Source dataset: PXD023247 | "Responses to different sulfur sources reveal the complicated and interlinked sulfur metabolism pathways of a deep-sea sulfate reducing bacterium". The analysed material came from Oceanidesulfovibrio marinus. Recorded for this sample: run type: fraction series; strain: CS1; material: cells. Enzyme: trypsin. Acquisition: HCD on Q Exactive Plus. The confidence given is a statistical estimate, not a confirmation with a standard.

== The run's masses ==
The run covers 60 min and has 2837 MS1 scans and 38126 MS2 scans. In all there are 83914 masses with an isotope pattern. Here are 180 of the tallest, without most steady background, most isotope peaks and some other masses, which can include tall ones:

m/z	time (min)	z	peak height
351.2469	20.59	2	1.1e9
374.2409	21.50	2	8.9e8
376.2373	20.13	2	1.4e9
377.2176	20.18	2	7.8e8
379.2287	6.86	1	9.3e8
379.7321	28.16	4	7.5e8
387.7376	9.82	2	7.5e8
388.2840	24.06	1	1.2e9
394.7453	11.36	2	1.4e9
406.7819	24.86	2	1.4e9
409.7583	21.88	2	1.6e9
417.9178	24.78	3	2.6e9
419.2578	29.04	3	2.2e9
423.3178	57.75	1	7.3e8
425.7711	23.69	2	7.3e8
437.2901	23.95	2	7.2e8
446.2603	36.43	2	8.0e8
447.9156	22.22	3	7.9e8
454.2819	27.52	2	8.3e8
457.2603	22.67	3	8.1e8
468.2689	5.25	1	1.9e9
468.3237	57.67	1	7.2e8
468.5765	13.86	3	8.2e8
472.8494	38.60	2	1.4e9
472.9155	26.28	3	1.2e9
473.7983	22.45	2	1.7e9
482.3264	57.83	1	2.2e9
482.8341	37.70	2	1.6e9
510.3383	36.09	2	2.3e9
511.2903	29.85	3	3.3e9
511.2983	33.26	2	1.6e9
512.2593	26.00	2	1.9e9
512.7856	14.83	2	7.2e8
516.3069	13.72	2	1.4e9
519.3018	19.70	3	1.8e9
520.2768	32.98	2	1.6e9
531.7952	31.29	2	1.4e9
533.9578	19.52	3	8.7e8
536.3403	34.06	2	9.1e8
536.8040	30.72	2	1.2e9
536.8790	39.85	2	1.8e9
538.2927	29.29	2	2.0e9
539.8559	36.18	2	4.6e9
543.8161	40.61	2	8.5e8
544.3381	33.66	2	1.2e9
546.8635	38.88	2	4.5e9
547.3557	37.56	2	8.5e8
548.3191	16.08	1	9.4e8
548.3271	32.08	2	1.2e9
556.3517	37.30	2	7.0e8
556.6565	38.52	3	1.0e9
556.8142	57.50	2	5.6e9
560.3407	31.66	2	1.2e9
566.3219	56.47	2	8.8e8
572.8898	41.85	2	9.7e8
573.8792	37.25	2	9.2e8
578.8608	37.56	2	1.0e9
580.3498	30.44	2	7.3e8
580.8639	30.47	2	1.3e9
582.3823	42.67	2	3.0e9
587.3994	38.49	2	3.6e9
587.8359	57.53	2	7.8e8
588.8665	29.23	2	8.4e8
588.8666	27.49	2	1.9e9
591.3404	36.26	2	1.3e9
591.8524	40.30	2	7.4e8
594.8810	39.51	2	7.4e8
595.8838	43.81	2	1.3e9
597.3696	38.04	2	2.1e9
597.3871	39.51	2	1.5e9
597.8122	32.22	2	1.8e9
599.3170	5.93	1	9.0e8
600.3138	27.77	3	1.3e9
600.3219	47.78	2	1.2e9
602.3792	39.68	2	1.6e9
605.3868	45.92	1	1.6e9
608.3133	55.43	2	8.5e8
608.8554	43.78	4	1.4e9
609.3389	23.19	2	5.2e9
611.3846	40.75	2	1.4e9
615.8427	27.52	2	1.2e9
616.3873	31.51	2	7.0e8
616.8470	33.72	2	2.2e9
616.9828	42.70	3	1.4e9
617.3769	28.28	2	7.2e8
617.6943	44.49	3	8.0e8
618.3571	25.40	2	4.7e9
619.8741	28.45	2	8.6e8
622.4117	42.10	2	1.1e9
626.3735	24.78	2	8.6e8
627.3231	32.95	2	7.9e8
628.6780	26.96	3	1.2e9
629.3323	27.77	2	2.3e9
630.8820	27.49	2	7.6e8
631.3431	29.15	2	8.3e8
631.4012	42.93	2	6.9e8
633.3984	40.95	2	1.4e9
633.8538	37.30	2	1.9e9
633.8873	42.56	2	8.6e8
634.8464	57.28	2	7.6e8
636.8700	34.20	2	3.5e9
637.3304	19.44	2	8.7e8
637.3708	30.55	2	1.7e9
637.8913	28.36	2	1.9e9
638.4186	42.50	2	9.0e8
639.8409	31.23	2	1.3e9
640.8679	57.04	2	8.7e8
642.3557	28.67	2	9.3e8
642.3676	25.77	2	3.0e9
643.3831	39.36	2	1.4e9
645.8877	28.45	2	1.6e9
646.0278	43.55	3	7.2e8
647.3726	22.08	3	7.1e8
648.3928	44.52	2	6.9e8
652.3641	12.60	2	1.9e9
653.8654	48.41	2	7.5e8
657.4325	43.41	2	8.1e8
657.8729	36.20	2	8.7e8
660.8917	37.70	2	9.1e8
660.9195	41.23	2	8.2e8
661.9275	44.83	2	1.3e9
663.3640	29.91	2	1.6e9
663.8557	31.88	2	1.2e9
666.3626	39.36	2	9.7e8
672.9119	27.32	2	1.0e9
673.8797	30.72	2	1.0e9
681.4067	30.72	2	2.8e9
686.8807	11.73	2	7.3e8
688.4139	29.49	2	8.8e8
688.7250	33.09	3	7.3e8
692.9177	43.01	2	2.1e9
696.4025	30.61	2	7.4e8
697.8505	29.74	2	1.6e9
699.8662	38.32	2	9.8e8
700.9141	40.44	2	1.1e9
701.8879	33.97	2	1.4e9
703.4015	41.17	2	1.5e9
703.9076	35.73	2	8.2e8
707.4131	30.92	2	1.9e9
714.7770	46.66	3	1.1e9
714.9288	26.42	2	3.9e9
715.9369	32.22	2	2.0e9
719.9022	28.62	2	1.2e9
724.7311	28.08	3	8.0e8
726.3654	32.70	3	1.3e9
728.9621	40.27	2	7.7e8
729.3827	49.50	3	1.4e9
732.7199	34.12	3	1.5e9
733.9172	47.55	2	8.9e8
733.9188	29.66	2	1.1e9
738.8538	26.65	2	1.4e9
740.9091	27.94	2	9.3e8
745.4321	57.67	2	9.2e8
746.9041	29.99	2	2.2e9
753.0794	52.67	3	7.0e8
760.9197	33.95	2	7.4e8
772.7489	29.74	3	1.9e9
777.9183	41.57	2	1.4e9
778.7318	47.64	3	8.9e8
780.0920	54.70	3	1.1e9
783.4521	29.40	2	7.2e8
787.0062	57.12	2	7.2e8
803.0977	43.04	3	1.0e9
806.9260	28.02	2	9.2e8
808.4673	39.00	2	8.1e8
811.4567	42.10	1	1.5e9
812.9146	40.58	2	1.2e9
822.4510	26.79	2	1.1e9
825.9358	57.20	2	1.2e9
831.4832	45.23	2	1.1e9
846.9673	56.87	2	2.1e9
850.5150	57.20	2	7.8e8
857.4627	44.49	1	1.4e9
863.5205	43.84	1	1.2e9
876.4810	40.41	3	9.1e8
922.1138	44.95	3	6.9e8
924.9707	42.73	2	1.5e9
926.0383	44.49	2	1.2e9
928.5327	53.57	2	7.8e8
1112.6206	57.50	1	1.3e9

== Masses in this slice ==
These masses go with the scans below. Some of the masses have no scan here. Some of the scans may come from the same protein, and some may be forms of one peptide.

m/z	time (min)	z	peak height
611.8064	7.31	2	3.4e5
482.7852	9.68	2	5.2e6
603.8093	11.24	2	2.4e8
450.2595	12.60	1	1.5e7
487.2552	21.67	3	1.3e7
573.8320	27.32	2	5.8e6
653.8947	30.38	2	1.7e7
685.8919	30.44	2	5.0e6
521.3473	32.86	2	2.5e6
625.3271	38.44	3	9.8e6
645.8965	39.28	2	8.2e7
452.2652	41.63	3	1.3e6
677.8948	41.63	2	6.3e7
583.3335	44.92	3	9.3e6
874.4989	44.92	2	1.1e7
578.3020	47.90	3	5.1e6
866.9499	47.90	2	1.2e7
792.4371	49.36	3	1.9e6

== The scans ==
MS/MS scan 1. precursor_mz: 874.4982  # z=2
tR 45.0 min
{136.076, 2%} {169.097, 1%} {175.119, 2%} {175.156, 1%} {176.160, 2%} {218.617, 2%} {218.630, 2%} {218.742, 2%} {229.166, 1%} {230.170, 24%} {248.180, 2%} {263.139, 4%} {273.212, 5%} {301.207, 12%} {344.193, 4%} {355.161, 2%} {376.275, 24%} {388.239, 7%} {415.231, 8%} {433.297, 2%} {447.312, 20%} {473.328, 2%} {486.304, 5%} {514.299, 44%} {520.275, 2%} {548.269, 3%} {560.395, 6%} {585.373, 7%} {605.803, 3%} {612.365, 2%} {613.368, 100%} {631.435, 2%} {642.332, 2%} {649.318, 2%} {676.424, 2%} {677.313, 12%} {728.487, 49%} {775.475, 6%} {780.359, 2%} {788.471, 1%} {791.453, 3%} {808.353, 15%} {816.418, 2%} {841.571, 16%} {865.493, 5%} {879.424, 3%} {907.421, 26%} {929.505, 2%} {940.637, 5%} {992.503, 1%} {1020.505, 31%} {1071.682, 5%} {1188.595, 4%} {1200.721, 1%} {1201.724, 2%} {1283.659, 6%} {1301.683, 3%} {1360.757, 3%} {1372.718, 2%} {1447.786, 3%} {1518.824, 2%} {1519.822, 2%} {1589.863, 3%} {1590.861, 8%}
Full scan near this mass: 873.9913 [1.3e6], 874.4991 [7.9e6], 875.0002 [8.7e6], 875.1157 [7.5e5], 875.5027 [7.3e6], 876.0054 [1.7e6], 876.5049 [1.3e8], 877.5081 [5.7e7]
Best match: (+229.16)-ASC(+57.02)EMVLPAIAK(+229.16) (99%)
Source protein: protein acetyllysine N-acetyltransferase (DQK91_09440, A0A6P1ZI05)
Peaks accounted for: y5 = 728.487, b7 = 1020.505, b6 = 907.421, y1 = 376.275, intact tag = 230.170, y2 = 447.312, y6 = 841.571, b5 = 808.353, b1 = 301.207, b4 = 677.313, b2 = 388.239, y3 = 560.395, b10-H2O = 1283.659, p-H2O^2 = 865.493, a1 = 273.212, y7 = 940.637, y8 = 1071.682, b9 = 1188.595, y11 = 1447.786, a6 = 879.424, b10 = 1301.683, b3 = 548.269, y10 = 1360.757, y4 = 631.435, b11 = 1372.718, a3 = 520.275, a4 = 649.318, a5 = 780.359, y9 isotope = 1201.724, a7 = 992.503, int. PA = 169.097, y9 = 1200.721
Further peaks fit a co-eluting peptide: (+229.16)-LLGYDM(+15.99)SNAQPGAELGQEDVLR (3+), giving y1 = 175.119, b4 = 676.424, b5 = 791.453, y7 = 816.418, y8 = 929.505

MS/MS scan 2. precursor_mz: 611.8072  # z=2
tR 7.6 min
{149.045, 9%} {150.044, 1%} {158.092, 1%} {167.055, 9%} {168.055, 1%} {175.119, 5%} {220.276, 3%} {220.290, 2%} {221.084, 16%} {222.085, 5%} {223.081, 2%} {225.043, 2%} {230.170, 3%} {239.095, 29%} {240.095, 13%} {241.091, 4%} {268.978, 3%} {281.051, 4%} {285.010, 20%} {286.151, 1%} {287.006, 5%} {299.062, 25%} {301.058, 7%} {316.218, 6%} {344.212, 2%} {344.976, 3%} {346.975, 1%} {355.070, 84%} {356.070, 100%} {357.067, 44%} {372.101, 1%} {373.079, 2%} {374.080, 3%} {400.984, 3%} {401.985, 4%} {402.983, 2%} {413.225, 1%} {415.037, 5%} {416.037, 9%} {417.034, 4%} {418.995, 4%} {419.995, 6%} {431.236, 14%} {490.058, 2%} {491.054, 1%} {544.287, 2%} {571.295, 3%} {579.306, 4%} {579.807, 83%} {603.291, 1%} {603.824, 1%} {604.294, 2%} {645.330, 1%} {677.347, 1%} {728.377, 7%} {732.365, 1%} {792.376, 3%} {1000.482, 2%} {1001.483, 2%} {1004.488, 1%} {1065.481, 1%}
Best match: (+229.16)-NM(+15.99)SVDQQR (90%)
Source protein: Inosine-5'-monophosphate dehydrogenase (guaB, A0A6P1ZEJ9)
Peaks accounted for: p-CH4SO^2 = 579.807, y3 = 431.236, b5-CH4SO = 728.377, a1 = 316.218, y1 = 175.119, b5 = 792.376, intact tag = 230.170, b1 = 344.212, b4 = 677.347, y2-NH3 = 286.151, y1-NH3 = 158.092, y3-H2O = 413.225, p-NH3^2 = 603.291, y6 = 732.365, y5 = 645.330

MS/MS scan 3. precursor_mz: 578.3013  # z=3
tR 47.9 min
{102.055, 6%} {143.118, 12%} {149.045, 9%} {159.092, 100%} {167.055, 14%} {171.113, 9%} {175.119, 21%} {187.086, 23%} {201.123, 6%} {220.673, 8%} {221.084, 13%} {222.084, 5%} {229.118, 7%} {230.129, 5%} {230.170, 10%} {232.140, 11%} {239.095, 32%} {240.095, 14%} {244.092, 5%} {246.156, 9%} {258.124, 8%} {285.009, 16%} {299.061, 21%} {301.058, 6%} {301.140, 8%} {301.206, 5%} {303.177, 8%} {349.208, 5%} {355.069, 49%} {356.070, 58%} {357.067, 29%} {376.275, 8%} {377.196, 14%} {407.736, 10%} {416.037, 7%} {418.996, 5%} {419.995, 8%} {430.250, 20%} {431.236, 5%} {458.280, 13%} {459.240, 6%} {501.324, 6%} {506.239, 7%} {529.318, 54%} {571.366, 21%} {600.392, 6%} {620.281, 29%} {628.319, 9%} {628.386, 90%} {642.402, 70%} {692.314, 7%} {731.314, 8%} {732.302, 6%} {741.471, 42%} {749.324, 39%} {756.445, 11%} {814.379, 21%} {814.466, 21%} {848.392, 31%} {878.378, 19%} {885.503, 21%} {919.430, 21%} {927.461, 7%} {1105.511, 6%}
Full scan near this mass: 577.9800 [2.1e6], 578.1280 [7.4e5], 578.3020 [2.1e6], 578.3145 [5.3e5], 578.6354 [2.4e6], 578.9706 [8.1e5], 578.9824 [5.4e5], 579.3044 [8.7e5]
Best match: (+229.16)-AEVVWAVENEMAR (99%)
Source protein: FAD-dependent oxidoreductase (DQK91_16770, A0A6P1ZDK9)
Peaks accounted for: Imm-W = 159.092, b4 = 628.386, b3 = 529.318, y6 = 749.324, y7 = 848.392, y5 = 620.281, y8 = 919.430, b5 = 814.466, b6 = 885.503, y1 = 175.119, b2 = 430.250, y3 = 377.196, int. AV-CO = 143.118, intact tag = 230.170, y2 = 246.156, int. AV = 171.113, int. WA = 258.124, y6-H2O = 731.314, y4 = 506.239, int. EV = 229.118, Imm-E = 102.055, y6-NH3 = 732.302, y9 = 1105.511, a3 = 501.324, a4 = 600.392, int. EV-CO = 201.123, int. EN = 244.092, int. WA-CO = 230.129, b1 = 301.206
Further peaks fit a co-eluting peptide: (+229.16)-DLIAVLGENM(+15.99)QAGR (3+), giving y2 = 232.140, y3 = 303.177, y4 = 431.236, b2 = 458.280, b3 = 571.366, b4 = 642.402, y6 = 692.314, b5 = 741.471, y8 = 878.378

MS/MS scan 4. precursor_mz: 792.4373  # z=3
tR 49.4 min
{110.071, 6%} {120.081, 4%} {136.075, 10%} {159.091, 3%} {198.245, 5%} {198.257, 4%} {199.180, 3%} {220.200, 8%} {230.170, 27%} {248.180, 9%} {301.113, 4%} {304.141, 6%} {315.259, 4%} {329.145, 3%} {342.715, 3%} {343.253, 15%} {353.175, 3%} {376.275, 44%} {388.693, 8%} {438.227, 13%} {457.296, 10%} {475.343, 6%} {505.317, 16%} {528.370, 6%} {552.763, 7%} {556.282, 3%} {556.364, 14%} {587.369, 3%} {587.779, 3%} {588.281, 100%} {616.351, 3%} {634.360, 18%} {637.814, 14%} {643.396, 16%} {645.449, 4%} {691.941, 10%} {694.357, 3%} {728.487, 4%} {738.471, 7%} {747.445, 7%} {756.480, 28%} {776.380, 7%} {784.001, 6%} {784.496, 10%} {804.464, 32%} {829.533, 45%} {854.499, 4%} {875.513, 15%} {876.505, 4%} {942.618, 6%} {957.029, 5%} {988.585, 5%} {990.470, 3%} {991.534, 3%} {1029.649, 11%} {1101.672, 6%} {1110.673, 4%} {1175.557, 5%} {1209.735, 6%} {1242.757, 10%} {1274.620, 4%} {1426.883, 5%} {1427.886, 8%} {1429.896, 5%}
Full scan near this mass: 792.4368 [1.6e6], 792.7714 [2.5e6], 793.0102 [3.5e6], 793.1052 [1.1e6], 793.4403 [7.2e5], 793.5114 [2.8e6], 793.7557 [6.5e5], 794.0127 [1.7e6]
Best match: (+229.16)-M(+15.99)AQEAVDNAVLIAGLEEK(+229.16) (99%)
Source protein: FAD-dependent oxidoreductase (DQK91_16770, A0A6P1ZDK9)
Peaks accounted for: y1 = 376.275, y5 = 804.464, intact tag = 230.170, y3 = 634.360, y2 = 505.317, y4 = 747.445, b5 = 776.380, y8 = 1101.672, y7 = 988.585, b9 = 1175.557, b10 = 1274.620, int. DNA = 301.113, b7 = 990.470, y17-NH3^2 = 991.534, int. AQE = 329.145, y3-H2O = 616.351

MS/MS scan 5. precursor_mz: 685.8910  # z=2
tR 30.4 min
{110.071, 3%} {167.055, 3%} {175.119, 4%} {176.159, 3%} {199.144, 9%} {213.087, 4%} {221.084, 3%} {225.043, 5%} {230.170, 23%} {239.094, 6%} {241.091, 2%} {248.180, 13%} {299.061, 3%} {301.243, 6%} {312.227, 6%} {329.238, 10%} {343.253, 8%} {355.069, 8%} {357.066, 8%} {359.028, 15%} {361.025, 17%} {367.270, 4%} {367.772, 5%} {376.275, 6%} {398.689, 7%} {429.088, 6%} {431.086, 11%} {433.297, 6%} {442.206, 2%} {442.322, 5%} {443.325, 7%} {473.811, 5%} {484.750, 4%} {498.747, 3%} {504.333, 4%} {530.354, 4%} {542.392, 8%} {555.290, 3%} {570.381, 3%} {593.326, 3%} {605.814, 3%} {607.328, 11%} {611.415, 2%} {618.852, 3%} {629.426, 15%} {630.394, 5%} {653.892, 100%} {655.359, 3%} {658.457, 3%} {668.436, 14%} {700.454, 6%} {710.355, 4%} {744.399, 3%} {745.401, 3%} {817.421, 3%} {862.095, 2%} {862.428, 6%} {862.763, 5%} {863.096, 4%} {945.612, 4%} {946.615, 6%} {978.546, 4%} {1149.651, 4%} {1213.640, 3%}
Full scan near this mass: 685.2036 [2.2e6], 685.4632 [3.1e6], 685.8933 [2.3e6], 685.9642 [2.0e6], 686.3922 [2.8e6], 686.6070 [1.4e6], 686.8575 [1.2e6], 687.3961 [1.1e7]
Best match: (+229.16)-VYDM(+15.99)LAGK(+229.16) (90%)
Source protein: FAD-dependent oxidoreductase (DQK91_16770, A0A6P1ZDK9)
Peaks accounted for: p-CH4SO^2 = 653.892, intact tag = 230.170, b3 = 607.328, b1 = 329.238, a1 = 301.243, y2 = 433.297, y1 = 376.275, y5-CH4SO = 700.454, y3 = 504.333, y7-CH4SO = 978.546

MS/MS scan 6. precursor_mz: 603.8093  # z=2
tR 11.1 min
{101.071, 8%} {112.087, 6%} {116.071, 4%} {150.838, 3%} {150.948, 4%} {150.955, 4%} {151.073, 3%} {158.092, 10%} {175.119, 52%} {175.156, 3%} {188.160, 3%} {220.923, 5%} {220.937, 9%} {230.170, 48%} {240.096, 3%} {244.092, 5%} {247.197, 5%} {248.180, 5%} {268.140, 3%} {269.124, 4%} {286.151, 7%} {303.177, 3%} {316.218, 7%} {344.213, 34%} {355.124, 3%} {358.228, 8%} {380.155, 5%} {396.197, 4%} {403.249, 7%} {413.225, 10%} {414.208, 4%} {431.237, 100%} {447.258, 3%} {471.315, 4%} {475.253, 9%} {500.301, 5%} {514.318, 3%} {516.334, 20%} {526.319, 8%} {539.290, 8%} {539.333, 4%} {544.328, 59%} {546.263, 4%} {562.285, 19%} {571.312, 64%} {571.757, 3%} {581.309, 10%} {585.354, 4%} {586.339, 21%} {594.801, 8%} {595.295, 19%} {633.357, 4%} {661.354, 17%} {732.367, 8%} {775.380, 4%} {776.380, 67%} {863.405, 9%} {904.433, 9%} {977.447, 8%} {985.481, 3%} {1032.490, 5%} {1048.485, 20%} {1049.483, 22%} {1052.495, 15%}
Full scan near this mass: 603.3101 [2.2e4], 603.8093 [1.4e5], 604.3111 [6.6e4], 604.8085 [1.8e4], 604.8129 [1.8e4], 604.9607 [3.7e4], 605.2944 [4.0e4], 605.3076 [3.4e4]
Relative to scan 2, this peptide measures about 16.00 Da lighter. The peaks in common include scan 2's b1, y1, y3 and y6. Shifted by that mass: scan 2's b4 to 661.354, b5 to 776.380.
Best match: (+229.16)-NMSVDQQR (99%)
Source protein: Inosine-5'-monophosphate dehydrogenase (guaB, A0A6P1ZEJ9)
Peaks accounted for: y3 = 431.237, b5 = 776.380, y1 = 175.119, intact tag = 230.170, b1 = 344.213, p-NH3^2 = 595.295, b3 = 562.285, b4 = 661.354, y1-NH3 = 158.092, y3-H2O = 413.225, b2 = 475.253, y7 = 863.405, b6 = 904.433, p-H2O^2 = 594.801, y6 = 732.367, Imm-Q = 101.071, y2-NH3 = 286.151, a1 = 316.218, Imm-R-NH3 = 112.087, b7 = 1032.490, int. DQ = 244.092, y4 = 546.263, y3-NH3 = 414.208, a4 = 633.357, a2 = 447.258, y2 = 303.177

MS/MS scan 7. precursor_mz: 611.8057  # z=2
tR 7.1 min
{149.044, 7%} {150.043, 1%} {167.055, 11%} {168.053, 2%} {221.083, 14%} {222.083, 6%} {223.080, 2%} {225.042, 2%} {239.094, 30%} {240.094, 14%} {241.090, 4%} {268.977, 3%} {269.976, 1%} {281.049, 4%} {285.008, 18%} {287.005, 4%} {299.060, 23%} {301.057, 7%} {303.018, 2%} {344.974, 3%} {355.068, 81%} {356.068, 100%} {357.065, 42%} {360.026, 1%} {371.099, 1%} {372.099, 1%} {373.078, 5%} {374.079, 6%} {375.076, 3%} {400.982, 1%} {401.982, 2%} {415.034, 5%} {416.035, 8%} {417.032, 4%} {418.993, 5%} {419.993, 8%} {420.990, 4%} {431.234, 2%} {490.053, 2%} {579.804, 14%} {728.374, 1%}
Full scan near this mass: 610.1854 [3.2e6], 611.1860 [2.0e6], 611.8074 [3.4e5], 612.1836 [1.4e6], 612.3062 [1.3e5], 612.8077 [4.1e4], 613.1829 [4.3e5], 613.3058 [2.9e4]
Best match: (+229.16)-NM(+15.99)SVDQQR (60%)
Source protein: Inosine-5'-monophosphate dehydrogenase (guaB, A0A6P1ZEJ9), if the peptide is right
Peaks accounted for: p-CH4SO^2 = 579.804, y3 = 431.234, b5-CH4SO = 728.374

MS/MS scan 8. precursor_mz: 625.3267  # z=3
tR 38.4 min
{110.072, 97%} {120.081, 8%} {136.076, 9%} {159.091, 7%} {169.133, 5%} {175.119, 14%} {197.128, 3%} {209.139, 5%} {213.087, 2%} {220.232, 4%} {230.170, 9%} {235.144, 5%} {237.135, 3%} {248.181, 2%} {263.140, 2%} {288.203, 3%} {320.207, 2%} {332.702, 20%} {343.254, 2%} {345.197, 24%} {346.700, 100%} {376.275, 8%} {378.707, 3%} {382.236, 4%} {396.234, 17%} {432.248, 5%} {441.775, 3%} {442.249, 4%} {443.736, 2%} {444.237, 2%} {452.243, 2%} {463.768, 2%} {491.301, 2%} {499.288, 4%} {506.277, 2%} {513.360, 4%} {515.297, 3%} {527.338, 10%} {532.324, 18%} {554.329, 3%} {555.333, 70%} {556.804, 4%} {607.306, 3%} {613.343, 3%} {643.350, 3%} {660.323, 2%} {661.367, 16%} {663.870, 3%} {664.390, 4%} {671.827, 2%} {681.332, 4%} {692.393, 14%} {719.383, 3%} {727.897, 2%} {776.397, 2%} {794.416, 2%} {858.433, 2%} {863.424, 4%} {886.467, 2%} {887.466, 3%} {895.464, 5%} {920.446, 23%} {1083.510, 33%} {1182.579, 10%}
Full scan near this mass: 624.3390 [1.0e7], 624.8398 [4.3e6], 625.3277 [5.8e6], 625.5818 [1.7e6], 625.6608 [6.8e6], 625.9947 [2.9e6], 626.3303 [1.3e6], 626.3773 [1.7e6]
Best match: (+229.16)-DPLHVYGSDEPFIR (99%)
Source protein: FAD-dependent oxidoreductase (DQK91_16770, A0A6P1ZDK9)
Peaks accounted for: b4^2 = 346.700, Imm-H = 110.072, b3 = 555.333, y9 = 1083.510, b1 = 345.197, y8 = 920.446, y4 = 532.324, b5^2 = 396.234, y5 = 661.367, y1 = 175.119, b4 = 692.393, y10 = 1182.579, a3 = 527.338, intact tag = 230.170, Imm-Y = 136.076, Imm-F = 120.081, int. HV-CO = 209.139, int. VY-CO = 235.144, b2 = 442.249, y7 = 863.424, int. HV = 237.135, y4-NH3 = 515.297, y5-H2O = 643.350, b9^2 = 607.306, y2 = 288.203, y6 = 776.397, b10^2 = 671.827, int. VY = 263.140, y11^2 = 660.323, b7^2 = 506.277

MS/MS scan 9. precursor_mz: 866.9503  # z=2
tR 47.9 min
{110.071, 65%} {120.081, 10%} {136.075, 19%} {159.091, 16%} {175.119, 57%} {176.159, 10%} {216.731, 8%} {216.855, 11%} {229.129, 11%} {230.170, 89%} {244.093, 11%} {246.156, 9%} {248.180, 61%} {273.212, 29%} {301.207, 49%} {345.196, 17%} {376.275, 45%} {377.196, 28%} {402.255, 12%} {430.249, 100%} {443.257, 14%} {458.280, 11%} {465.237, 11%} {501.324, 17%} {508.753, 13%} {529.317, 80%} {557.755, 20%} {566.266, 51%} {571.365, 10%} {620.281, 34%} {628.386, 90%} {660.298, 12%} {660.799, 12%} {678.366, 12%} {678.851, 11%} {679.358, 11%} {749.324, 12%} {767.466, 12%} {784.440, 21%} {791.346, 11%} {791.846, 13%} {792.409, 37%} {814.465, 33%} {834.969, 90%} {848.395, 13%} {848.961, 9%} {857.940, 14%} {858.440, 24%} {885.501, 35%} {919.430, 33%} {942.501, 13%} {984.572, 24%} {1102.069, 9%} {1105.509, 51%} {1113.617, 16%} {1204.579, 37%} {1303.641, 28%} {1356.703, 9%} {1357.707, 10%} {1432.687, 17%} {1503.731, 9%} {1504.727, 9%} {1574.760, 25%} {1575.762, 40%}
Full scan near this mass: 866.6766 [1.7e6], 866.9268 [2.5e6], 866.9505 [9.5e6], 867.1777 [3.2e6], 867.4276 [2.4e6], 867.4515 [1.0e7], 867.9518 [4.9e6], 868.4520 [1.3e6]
Same neutral mass as scan 3, at another charge and at about the same time. Recurring here: scan 3's y1, y2, y3, y5, y6, y7, y8 and y9.
Best match: (+229.16)-AEVVWAVENEMAR (99%)
Source protein: FAD-dependent oxidoreductase (DQK91_16770, A0A6P1ZDK9)
Peaks accounted for: b2 = 430.249, b4 = 628.386, intact tag = 230.170, b3 = 529.317, y1 = 175.119, y9 = 1105.509, b1 = 301.207, y10 = 1204.579, b6 = 885.501, y5 = 620.281, y8 = 919.430, b5 = 814.465, a1 = 273.212, y11 = 1303.641, y3 = 377.196, p-NH3^2 = 858.440, b7 = 984.572, a3 = 501.324, y12 = 1432.687, b8 = 1113.617, Imm-W = 159.091, p-H2O^2 = 857.940, y7 = 848.395, a2 = 402.255, y6 = 749.324, y2-NH3 = 229.129, int. EN = 244.093, b10 isotope = 1357.707, b10 = 1356.703, y2 = 246.156

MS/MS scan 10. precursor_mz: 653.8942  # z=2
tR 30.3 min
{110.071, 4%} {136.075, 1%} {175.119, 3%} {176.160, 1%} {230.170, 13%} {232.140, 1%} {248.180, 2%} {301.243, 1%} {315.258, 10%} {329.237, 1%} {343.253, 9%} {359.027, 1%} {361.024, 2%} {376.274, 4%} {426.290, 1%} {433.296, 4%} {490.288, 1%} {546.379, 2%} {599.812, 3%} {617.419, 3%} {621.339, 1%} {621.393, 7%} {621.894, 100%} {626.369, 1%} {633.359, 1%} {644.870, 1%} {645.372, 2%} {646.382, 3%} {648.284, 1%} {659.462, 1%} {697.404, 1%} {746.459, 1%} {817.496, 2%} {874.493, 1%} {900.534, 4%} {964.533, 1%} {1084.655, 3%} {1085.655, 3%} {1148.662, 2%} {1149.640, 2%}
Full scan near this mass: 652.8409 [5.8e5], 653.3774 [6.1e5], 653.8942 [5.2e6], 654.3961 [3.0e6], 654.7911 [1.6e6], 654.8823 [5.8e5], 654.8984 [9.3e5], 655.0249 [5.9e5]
Best match: (+229.16)-IM(+15.99)AEALGK(+229.16) (99%)
Source protein: FAD-dependent oxidoreductase (DQK91_16770, A0A6P1ZDK9)
Peaks accounted for: p-CH4SO^2 = 621.894, intact tag = 230.170, a1 = 315.258, b1 = 343.253, y7-CH4SO = 900.534, y2 = 433.296, y1 = 376.274, y4 = 617.419, y3 = 546.379, y6 = 817.496, p-NH3^2 = 645.372, b4-CH4SO = 626.369, y5 = 746.459, y7 = 964.533, b2 = 490.288, b2-CH4SO = 426.290, b5-CH4SO = 697.404, b6 = 874.493

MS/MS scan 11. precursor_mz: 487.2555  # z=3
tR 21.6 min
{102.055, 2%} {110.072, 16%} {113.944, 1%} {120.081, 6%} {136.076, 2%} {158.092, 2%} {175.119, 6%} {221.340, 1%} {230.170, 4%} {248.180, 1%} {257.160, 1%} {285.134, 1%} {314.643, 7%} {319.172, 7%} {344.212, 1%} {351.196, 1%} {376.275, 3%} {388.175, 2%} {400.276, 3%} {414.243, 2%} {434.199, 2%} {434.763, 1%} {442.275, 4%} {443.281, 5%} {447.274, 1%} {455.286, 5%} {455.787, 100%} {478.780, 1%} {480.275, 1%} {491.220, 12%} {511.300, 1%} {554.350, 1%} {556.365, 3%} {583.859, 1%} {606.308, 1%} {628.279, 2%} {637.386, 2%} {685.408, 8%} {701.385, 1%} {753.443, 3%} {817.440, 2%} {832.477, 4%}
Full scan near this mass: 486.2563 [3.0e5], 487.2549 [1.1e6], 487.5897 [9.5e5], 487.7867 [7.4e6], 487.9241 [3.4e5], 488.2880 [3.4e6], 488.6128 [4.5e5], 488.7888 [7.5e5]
Best match: (+229.16)-NVIEFHGN(+0.98)GSR (99%)
Source protein: protein acetyllysine N-acetyltransferase (DQK91_09440, A0A6P1ZI05)
Peaks accounted for: Imm-H = 110.072, y5 = 491.220, b4 = 685.408, y6^2 = 314.643, y3 = 319.172, y1 = 175.119, Imm-F = 120.081, b2 = 443.281, b5 = 832.477, intact tag = 230.170, b3 = 556.365, y6 = 628.279, y4 = 434.199, Imm-E = 102.055, y1-NH3 = 158.092, y7^2 = 388.175, b1 = 344.212

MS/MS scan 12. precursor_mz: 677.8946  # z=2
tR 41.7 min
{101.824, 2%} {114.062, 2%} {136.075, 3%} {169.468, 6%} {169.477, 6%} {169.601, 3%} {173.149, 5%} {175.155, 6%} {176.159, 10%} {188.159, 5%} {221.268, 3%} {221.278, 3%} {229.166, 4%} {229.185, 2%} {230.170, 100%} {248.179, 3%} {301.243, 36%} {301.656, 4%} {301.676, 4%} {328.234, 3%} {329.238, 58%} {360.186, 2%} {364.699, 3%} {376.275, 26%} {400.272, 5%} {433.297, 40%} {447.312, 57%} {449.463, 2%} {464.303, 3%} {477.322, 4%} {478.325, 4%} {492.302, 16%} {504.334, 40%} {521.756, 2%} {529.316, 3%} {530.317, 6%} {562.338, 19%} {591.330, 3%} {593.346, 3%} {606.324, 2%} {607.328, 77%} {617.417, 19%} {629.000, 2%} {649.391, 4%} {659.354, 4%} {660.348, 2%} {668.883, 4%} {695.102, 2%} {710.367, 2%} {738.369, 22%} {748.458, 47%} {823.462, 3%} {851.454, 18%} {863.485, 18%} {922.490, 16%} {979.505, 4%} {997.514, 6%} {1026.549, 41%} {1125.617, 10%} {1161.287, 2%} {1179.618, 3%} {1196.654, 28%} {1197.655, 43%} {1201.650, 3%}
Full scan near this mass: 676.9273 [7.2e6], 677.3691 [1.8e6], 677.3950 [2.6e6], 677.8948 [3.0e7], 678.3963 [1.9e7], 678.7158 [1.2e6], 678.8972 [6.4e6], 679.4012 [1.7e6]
Relative to scan 5, this peptide measures about 15.99 Da lighter. The peaks in common include scan 5's b1, b3, y1, y2 and y3.
Best match: (+229.16)-VYDMLAGK(+229.16) (99%)
Source protein: FAD-dependent oxidoreductase (DQK91_16770, A0A6P1ZDK9)
Peaks accounted for: intact tag = 230.170, b3 = 607.328, b1 = 329.238, y5 = 748.458, y7 = 1026.549, y3 = 504.334, y2 = 433.297, a1 = 301.243, y1 = 376.275, b4 = 738.369, y4 = 617.417, y6 = 863.485, b5 = 851.454, b6 = 922.490, b2 = 492.302, b7 = 979.505, p-H2O^2 = 668.883, a2 = 464.303, a5 = 823.462, Imm-Y = 136.075

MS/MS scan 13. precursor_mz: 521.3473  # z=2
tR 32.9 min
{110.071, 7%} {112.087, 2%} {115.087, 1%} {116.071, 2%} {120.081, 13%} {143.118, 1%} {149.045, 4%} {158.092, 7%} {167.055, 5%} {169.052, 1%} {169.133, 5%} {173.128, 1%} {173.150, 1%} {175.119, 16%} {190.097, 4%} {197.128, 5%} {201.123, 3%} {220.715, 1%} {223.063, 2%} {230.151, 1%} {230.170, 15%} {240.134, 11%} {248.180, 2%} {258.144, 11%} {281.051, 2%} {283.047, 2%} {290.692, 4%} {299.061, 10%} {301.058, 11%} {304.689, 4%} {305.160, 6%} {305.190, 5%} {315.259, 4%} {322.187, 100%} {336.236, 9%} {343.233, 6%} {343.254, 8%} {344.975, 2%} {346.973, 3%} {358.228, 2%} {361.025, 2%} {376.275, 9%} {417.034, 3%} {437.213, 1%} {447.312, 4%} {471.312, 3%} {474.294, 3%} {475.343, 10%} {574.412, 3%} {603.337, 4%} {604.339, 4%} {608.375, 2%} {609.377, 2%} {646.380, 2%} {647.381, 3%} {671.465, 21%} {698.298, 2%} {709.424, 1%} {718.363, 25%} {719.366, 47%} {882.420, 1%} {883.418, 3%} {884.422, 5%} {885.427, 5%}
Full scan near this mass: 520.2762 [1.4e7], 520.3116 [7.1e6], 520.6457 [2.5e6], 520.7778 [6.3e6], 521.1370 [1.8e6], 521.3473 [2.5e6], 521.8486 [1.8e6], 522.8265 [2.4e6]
Best match: ISGLPVVK(+229.16) (99%)
Source protein: Inosine-5'-monophosphate dehydrogenase (guaB, A0A6P1ZEJ9)
Peaks accounted for: y4 = 671.465, intact tag = 230.170, b3-H2O = 240.134, b3 = 258.144, y2 = 475.343, y1 = 376.275, y4^2 = 336.236, b2 = 201.123, y3 = 574.412, a2 = 173.128, a3 = 230.151

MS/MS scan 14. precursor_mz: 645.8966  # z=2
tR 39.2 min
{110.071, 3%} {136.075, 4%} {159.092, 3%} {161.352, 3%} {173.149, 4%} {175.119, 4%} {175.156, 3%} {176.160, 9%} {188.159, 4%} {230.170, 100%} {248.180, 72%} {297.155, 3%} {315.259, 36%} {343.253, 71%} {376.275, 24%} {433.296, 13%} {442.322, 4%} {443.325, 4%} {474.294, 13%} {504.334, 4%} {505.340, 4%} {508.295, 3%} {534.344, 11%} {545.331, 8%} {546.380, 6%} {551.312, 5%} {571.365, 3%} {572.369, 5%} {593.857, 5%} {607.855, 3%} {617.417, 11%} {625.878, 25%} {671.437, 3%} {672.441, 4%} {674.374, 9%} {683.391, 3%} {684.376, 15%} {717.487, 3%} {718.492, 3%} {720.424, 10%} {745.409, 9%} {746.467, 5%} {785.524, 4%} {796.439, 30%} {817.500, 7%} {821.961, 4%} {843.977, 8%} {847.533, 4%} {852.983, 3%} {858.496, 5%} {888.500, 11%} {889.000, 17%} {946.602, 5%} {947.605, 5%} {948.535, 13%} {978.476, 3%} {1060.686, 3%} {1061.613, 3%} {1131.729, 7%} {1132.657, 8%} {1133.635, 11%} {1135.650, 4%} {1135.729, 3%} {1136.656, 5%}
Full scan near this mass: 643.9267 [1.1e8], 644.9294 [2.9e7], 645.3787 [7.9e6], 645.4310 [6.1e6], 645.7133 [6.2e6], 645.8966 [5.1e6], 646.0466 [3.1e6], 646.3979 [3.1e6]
Relative to scan 10, this peptide measures about 16.00 Da lighter. Recurring here: that scan's b1, y1, y2, y3, y4, y5 and y6. Shifted by that mass: scan 10's b2 to 474.294, b6 to 858.496, y7 to 948.535.
Best match: (+229.16)-IMAEALGK(+229.16) (99%)
Source protein: FAD-dependent oxidoreductase (DQK91_16770, A0A6P1ZDK9)
Peaks accounted for: intact tag = 230.170, b1 = 343.253, a1 = 315.259, y1 = 376.275, y2 = 433.296, y7 = 948.535, b2 = 474.294, y4 = 617.417, b4 = 674.374, b5 = 745.409, b3 = 545.331, y6 = 817.500, y3 = 546.380, y5 = 746.467, b6 = 858.496

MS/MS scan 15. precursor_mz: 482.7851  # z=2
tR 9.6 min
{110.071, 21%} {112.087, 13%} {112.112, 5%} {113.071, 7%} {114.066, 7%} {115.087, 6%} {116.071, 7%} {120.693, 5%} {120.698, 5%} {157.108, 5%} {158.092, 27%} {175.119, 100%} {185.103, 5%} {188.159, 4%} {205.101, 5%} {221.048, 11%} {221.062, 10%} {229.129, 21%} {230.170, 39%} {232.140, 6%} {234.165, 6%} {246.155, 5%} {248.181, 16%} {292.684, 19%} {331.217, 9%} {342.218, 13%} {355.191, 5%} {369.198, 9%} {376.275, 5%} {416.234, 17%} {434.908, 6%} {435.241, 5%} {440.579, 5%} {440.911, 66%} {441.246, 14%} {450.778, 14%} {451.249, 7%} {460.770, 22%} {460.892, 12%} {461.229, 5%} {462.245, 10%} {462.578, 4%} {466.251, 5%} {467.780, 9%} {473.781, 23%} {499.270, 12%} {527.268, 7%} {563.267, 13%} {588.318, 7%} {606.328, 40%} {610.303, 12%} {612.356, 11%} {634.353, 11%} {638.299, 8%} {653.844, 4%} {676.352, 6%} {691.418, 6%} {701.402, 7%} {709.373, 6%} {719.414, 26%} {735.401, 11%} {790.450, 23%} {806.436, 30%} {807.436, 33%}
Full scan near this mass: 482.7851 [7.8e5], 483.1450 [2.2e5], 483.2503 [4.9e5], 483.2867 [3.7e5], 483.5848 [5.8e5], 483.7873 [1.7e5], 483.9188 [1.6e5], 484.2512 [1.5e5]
Best match: (+229.16)-TTSSIAR (90%)
Source protein: FAD-dependent oxidoreductase (DQK91_16770, A0A6P1ZDK9)
Peaks accounted for: y1 = 175.119, b4 = 606.328, intact tag = 230.170, y1-NH3 = 158.092, b5 = 719.414, p-H2O^2 = 473.781, b6 = 790.450, y2-NH3 = 229.129, Imm-R-NH3 = 112.087, y6 = 634.353, b1 = 331.217, b5-H2O = 701.402, b4-H2O = 588.318, a5 = 691.418, y1-H2O = 157.108, y2 = 246.155

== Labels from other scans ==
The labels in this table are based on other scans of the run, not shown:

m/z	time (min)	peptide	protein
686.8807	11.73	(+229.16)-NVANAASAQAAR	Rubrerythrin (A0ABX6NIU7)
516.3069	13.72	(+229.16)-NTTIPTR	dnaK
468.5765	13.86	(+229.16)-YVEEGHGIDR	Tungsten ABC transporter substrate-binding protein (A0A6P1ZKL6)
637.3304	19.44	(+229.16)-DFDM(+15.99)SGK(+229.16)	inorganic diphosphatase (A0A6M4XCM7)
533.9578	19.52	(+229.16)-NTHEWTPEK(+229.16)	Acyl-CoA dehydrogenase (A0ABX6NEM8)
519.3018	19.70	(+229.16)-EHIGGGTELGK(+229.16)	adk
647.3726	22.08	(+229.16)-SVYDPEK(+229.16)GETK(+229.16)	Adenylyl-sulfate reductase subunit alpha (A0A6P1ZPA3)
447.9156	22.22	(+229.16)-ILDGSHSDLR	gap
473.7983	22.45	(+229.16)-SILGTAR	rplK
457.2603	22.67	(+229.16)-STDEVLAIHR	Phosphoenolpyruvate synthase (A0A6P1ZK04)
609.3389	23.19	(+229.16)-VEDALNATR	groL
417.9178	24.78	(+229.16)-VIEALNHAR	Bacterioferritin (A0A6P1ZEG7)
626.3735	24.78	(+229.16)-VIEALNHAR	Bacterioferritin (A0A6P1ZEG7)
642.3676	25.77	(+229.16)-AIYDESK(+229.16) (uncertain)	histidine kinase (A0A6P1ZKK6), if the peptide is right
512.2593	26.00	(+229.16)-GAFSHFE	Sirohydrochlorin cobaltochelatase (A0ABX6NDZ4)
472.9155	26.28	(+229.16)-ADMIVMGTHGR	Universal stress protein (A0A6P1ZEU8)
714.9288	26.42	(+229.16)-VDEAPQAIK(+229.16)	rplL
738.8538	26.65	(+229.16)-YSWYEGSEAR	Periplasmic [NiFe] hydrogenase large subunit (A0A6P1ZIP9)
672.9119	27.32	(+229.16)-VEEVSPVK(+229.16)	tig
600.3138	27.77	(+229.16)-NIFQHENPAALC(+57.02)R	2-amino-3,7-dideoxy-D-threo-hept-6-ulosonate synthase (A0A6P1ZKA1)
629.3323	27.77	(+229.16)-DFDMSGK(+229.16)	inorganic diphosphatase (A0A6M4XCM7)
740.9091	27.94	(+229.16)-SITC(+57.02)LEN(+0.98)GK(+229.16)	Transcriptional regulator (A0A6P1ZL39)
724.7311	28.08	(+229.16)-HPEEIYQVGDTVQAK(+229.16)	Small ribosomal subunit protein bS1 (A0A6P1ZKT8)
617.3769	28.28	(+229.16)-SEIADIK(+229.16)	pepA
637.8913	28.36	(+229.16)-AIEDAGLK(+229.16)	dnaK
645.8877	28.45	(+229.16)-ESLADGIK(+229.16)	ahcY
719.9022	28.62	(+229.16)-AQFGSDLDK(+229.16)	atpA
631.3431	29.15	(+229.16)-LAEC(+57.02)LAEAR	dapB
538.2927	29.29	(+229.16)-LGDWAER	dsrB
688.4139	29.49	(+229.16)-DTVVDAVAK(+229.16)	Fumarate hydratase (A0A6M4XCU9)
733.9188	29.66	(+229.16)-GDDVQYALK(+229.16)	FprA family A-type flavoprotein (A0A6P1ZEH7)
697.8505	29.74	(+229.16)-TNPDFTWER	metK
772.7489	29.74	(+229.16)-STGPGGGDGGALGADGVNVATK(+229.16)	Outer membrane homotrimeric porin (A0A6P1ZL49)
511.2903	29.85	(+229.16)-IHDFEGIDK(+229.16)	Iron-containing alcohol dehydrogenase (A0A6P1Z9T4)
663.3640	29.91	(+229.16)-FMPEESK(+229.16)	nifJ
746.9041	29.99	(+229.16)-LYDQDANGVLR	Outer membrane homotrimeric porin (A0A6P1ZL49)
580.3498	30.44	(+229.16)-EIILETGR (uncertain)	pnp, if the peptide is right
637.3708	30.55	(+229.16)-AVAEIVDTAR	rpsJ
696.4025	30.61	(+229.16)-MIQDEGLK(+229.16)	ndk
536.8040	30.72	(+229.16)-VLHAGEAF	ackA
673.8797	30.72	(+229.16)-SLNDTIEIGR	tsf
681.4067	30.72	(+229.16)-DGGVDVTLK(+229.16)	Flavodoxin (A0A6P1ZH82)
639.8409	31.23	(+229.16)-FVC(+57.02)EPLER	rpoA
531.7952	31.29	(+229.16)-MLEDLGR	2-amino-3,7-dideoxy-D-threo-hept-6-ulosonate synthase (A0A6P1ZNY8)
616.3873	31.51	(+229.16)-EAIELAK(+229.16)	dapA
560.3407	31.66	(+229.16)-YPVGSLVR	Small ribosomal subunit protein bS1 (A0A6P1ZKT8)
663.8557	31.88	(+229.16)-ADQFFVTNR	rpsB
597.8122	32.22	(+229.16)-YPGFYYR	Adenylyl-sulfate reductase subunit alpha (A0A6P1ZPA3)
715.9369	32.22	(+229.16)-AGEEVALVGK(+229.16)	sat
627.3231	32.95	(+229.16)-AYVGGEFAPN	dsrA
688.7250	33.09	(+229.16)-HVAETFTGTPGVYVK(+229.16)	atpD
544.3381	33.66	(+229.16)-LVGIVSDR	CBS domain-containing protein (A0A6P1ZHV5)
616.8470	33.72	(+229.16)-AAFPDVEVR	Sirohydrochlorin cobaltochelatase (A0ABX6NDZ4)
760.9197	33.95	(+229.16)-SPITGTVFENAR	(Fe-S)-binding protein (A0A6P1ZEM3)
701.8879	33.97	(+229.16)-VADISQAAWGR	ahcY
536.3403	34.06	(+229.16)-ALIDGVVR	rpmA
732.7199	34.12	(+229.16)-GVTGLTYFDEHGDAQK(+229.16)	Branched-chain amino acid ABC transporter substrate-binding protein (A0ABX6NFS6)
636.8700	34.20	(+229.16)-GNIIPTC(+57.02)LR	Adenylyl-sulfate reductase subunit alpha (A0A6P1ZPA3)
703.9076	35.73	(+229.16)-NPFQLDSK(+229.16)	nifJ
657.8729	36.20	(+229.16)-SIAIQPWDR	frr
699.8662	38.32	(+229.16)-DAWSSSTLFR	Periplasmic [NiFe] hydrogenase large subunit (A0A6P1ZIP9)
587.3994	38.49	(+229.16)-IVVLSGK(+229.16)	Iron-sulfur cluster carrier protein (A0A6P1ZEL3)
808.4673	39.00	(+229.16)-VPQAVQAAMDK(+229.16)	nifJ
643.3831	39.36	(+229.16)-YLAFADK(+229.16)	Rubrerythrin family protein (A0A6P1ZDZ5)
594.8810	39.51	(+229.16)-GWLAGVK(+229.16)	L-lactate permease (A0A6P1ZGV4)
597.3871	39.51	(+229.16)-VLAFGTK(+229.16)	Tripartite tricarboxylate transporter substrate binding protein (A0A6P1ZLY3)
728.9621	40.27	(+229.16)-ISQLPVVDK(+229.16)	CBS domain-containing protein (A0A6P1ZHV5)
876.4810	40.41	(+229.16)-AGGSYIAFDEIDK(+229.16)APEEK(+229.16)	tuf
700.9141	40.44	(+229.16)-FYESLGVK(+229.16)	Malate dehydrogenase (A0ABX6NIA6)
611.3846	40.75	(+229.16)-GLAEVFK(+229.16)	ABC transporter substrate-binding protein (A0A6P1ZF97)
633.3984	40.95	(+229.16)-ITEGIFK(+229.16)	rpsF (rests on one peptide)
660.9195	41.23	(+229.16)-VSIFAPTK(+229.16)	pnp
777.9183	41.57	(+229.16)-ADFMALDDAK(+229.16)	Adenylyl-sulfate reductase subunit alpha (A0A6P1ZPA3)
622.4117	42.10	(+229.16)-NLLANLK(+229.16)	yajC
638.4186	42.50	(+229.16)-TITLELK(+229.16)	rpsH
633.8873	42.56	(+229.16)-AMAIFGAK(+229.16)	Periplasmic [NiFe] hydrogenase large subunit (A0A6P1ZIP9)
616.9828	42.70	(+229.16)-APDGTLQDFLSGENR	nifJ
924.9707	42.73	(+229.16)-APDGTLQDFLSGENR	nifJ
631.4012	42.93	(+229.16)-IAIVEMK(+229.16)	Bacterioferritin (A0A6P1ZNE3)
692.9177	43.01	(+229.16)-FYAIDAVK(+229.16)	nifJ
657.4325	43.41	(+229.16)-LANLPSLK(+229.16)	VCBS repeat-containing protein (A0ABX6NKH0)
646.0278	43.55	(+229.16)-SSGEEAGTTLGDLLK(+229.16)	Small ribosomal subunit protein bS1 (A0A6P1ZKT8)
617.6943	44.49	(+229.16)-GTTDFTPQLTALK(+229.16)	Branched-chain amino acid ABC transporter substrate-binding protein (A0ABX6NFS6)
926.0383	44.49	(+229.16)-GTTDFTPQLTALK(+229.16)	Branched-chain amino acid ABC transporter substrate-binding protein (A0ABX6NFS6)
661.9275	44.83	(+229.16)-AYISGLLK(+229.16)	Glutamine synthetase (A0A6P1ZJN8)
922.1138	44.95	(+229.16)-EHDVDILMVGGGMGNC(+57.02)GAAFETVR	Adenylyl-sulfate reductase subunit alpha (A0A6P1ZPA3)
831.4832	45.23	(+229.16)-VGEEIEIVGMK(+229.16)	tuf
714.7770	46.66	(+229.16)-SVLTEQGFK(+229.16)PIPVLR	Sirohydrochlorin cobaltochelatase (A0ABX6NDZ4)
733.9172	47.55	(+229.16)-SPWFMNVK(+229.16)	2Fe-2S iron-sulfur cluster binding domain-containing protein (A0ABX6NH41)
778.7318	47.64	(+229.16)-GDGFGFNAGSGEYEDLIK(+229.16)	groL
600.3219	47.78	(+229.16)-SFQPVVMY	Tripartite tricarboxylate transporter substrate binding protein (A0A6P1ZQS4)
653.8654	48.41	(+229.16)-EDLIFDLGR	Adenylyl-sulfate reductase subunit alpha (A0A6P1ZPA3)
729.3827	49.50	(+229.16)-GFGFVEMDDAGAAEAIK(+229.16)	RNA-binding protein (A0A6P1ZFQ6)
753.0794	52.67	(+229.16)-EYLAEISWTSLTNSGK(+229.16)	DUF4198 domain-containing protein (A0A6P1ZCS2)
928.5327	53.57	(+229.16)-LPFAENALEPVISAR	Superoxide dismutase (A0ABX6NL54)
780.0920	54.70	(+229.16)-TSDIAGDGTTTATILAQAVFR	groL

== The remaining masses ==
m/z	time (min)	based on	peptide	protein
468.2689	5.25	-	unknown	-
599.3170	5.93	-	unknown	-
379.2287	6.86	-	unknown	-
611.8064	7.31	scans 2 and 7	(+229.16)-NM(+15.99)SVDQQR	guaB
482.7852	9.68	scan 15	(+229.16)-TTSSIAR	FAD-dependent oxidoreductase (A0A6P1ZDK9)
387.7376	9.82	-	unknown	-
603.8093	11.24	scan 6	(+229.16)-NMSVDQQR	guaB
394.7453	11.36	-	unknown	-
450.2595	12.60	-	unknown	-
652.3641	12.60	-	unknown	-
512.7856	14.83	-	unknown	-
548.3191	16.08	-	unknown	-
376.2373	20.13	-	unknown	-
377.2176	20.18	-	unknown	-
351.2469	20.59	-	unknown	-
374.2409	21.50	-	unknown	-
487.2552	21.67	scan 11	(+229.16)-NVIEFHGN(+0.98)GSR	protein acetyllysine N-acetyltransferase (A0A6P1ZI05)
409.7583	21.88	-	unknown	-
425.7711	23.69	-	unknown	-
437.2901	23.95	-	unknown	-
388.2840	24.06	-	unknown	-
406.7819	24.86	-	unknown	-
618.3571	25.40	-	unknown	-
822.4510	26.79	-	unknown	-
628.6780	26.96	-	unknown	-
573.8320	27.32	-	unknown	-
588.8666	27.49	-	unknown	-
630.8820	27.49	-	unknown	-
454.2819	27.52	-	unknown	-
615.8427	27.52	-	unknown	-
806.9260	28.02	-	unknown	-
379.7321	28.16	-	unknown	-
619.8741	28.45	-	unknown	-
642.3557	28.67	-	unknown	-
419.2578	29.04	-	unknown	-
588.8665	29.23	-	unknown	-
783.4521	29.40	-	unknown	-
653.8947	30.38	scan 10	(+229.16)-IM(+15.99)AEALGK(+229.16)	FAD-dependent oxidoreductase (A0A6P1ZDK9)
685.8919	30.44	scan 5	(+229.16)-VYDM(+15.99)LAGK(+229.16)	FAD-dependent oxidoreductase (A0A6P1ZDK9)
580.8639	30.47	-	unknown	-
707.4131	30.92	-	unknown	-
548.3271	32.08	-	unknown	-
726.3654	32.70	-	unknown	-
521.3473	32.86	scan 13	ISGLPVVK(+229.16)	guaB
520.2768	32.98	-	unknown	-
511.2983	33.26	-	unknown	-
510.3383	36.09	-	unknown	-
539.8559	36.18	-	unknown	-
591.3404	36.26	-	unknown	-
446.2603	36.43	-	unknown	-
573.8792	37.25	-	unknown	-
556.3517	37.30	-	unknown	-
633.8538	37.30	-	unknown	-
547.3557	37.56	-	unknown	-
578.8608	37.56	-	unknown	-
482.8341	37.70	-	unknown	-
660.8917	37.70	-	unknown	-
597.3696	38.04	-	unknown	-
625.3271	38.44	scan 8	(+229.16)-DPLHVYGSDEPFIR	FAD-dependent oxidoreductase (A0A6P1ZDK9)
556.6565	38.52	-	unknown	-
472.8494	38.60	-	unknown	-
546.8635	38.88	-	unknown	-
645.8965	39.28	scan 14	(+229.16)-IMAEALGK(+229.16)	FAD-dependent oxidoreductase (A0A6P1ZDK9)
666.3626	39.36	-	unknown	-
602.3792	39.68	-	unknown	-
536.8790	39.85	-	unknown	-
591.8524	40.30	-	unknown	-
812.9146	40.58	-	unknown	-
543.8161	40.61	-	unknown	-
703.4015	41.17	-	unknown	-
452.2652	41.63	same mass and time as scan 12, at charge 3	(+229.16)-VYDMLAGK(+229.16)	FAD-dependent oxidoreductase (A0A6P1ZDK9)
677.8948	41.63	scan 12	(+229.16)-VYDMLAGK(+229.16)	FAD-dependent oxidoreductase (A0A6P1ZDK9)
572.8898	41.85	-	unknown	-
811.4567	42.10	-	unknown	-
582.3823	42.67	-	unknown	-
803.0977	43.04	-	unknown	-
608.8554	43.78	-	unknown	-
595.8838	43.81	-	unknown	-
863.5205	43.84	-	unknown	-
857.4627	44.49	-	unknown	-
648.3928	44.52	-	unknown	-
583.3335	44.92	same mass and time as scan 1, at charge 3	(+229.16)-ASC(+57.02)EMVLPAIAK(+229.16)	protein acetyllysine N-acetyltransferase (A0A6P1ZI05)
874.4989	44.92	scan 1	(+229.16)-ASC(+57.02)EMVLPAIAK(+229.16)	protein acetyllysine N-acetyltransferase (A0A6P1ZI05)
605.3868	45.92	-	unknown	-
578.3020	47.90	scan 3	(+229.16)-AEVVWAVENEMAR	FAD-dependent oxidoreductase (A0A6P1ZDK9)
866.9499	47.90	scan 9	(+229.16)-AEVVWAVENEMAR	FAD-dependent oxidoreductase (A0A6P1ZDK9)
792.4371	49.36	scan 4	(+229.16)-M(+15.99)AQEAVDNAVLIAGLEEK(+229.16)	FAD-dependent oxidoreductase (A0A6P1ZDK9)
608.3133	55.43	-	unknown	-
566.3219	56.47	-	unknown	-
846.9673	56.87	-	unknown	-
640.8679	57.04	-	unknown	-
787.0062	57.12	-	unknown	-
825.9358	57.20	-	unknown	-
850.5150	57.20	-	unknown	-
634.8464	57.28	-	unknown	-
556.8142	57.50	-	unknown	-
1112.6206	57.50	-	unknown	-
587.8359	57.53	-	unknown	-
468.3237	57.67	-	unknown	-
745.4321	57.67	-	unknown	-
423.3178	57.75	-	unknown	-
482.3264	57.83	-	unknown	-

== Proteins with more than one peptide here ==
- Scans 1 and 11: 2 peptides of protein acetyllysine N-acetyltransferase (DQK91_09440, A0A6P1ZI05). These scans cover residues 120-130 and 238-249 of its 252 residues.
- Scans 2, 6 and 13: 2 peptides of Inosine-5'-monophosphate dehydrogenase (guaB, A0A6P1ZEJ9). These scans cover residues 73-80 and 118-125 of its 489 residues. Scan 7 may belong here too.
- Scans 3, 4, 5, 8, 9, 10, 12, 14 and 15: 6 peptides of FAD-dependent oxidoreductase (DQK91_16770, A0A6P1ZDK9). These scans cover residues 119-126, 345-351, 376-393, 413-426, 448-460 and 490-497 of its 519 residues.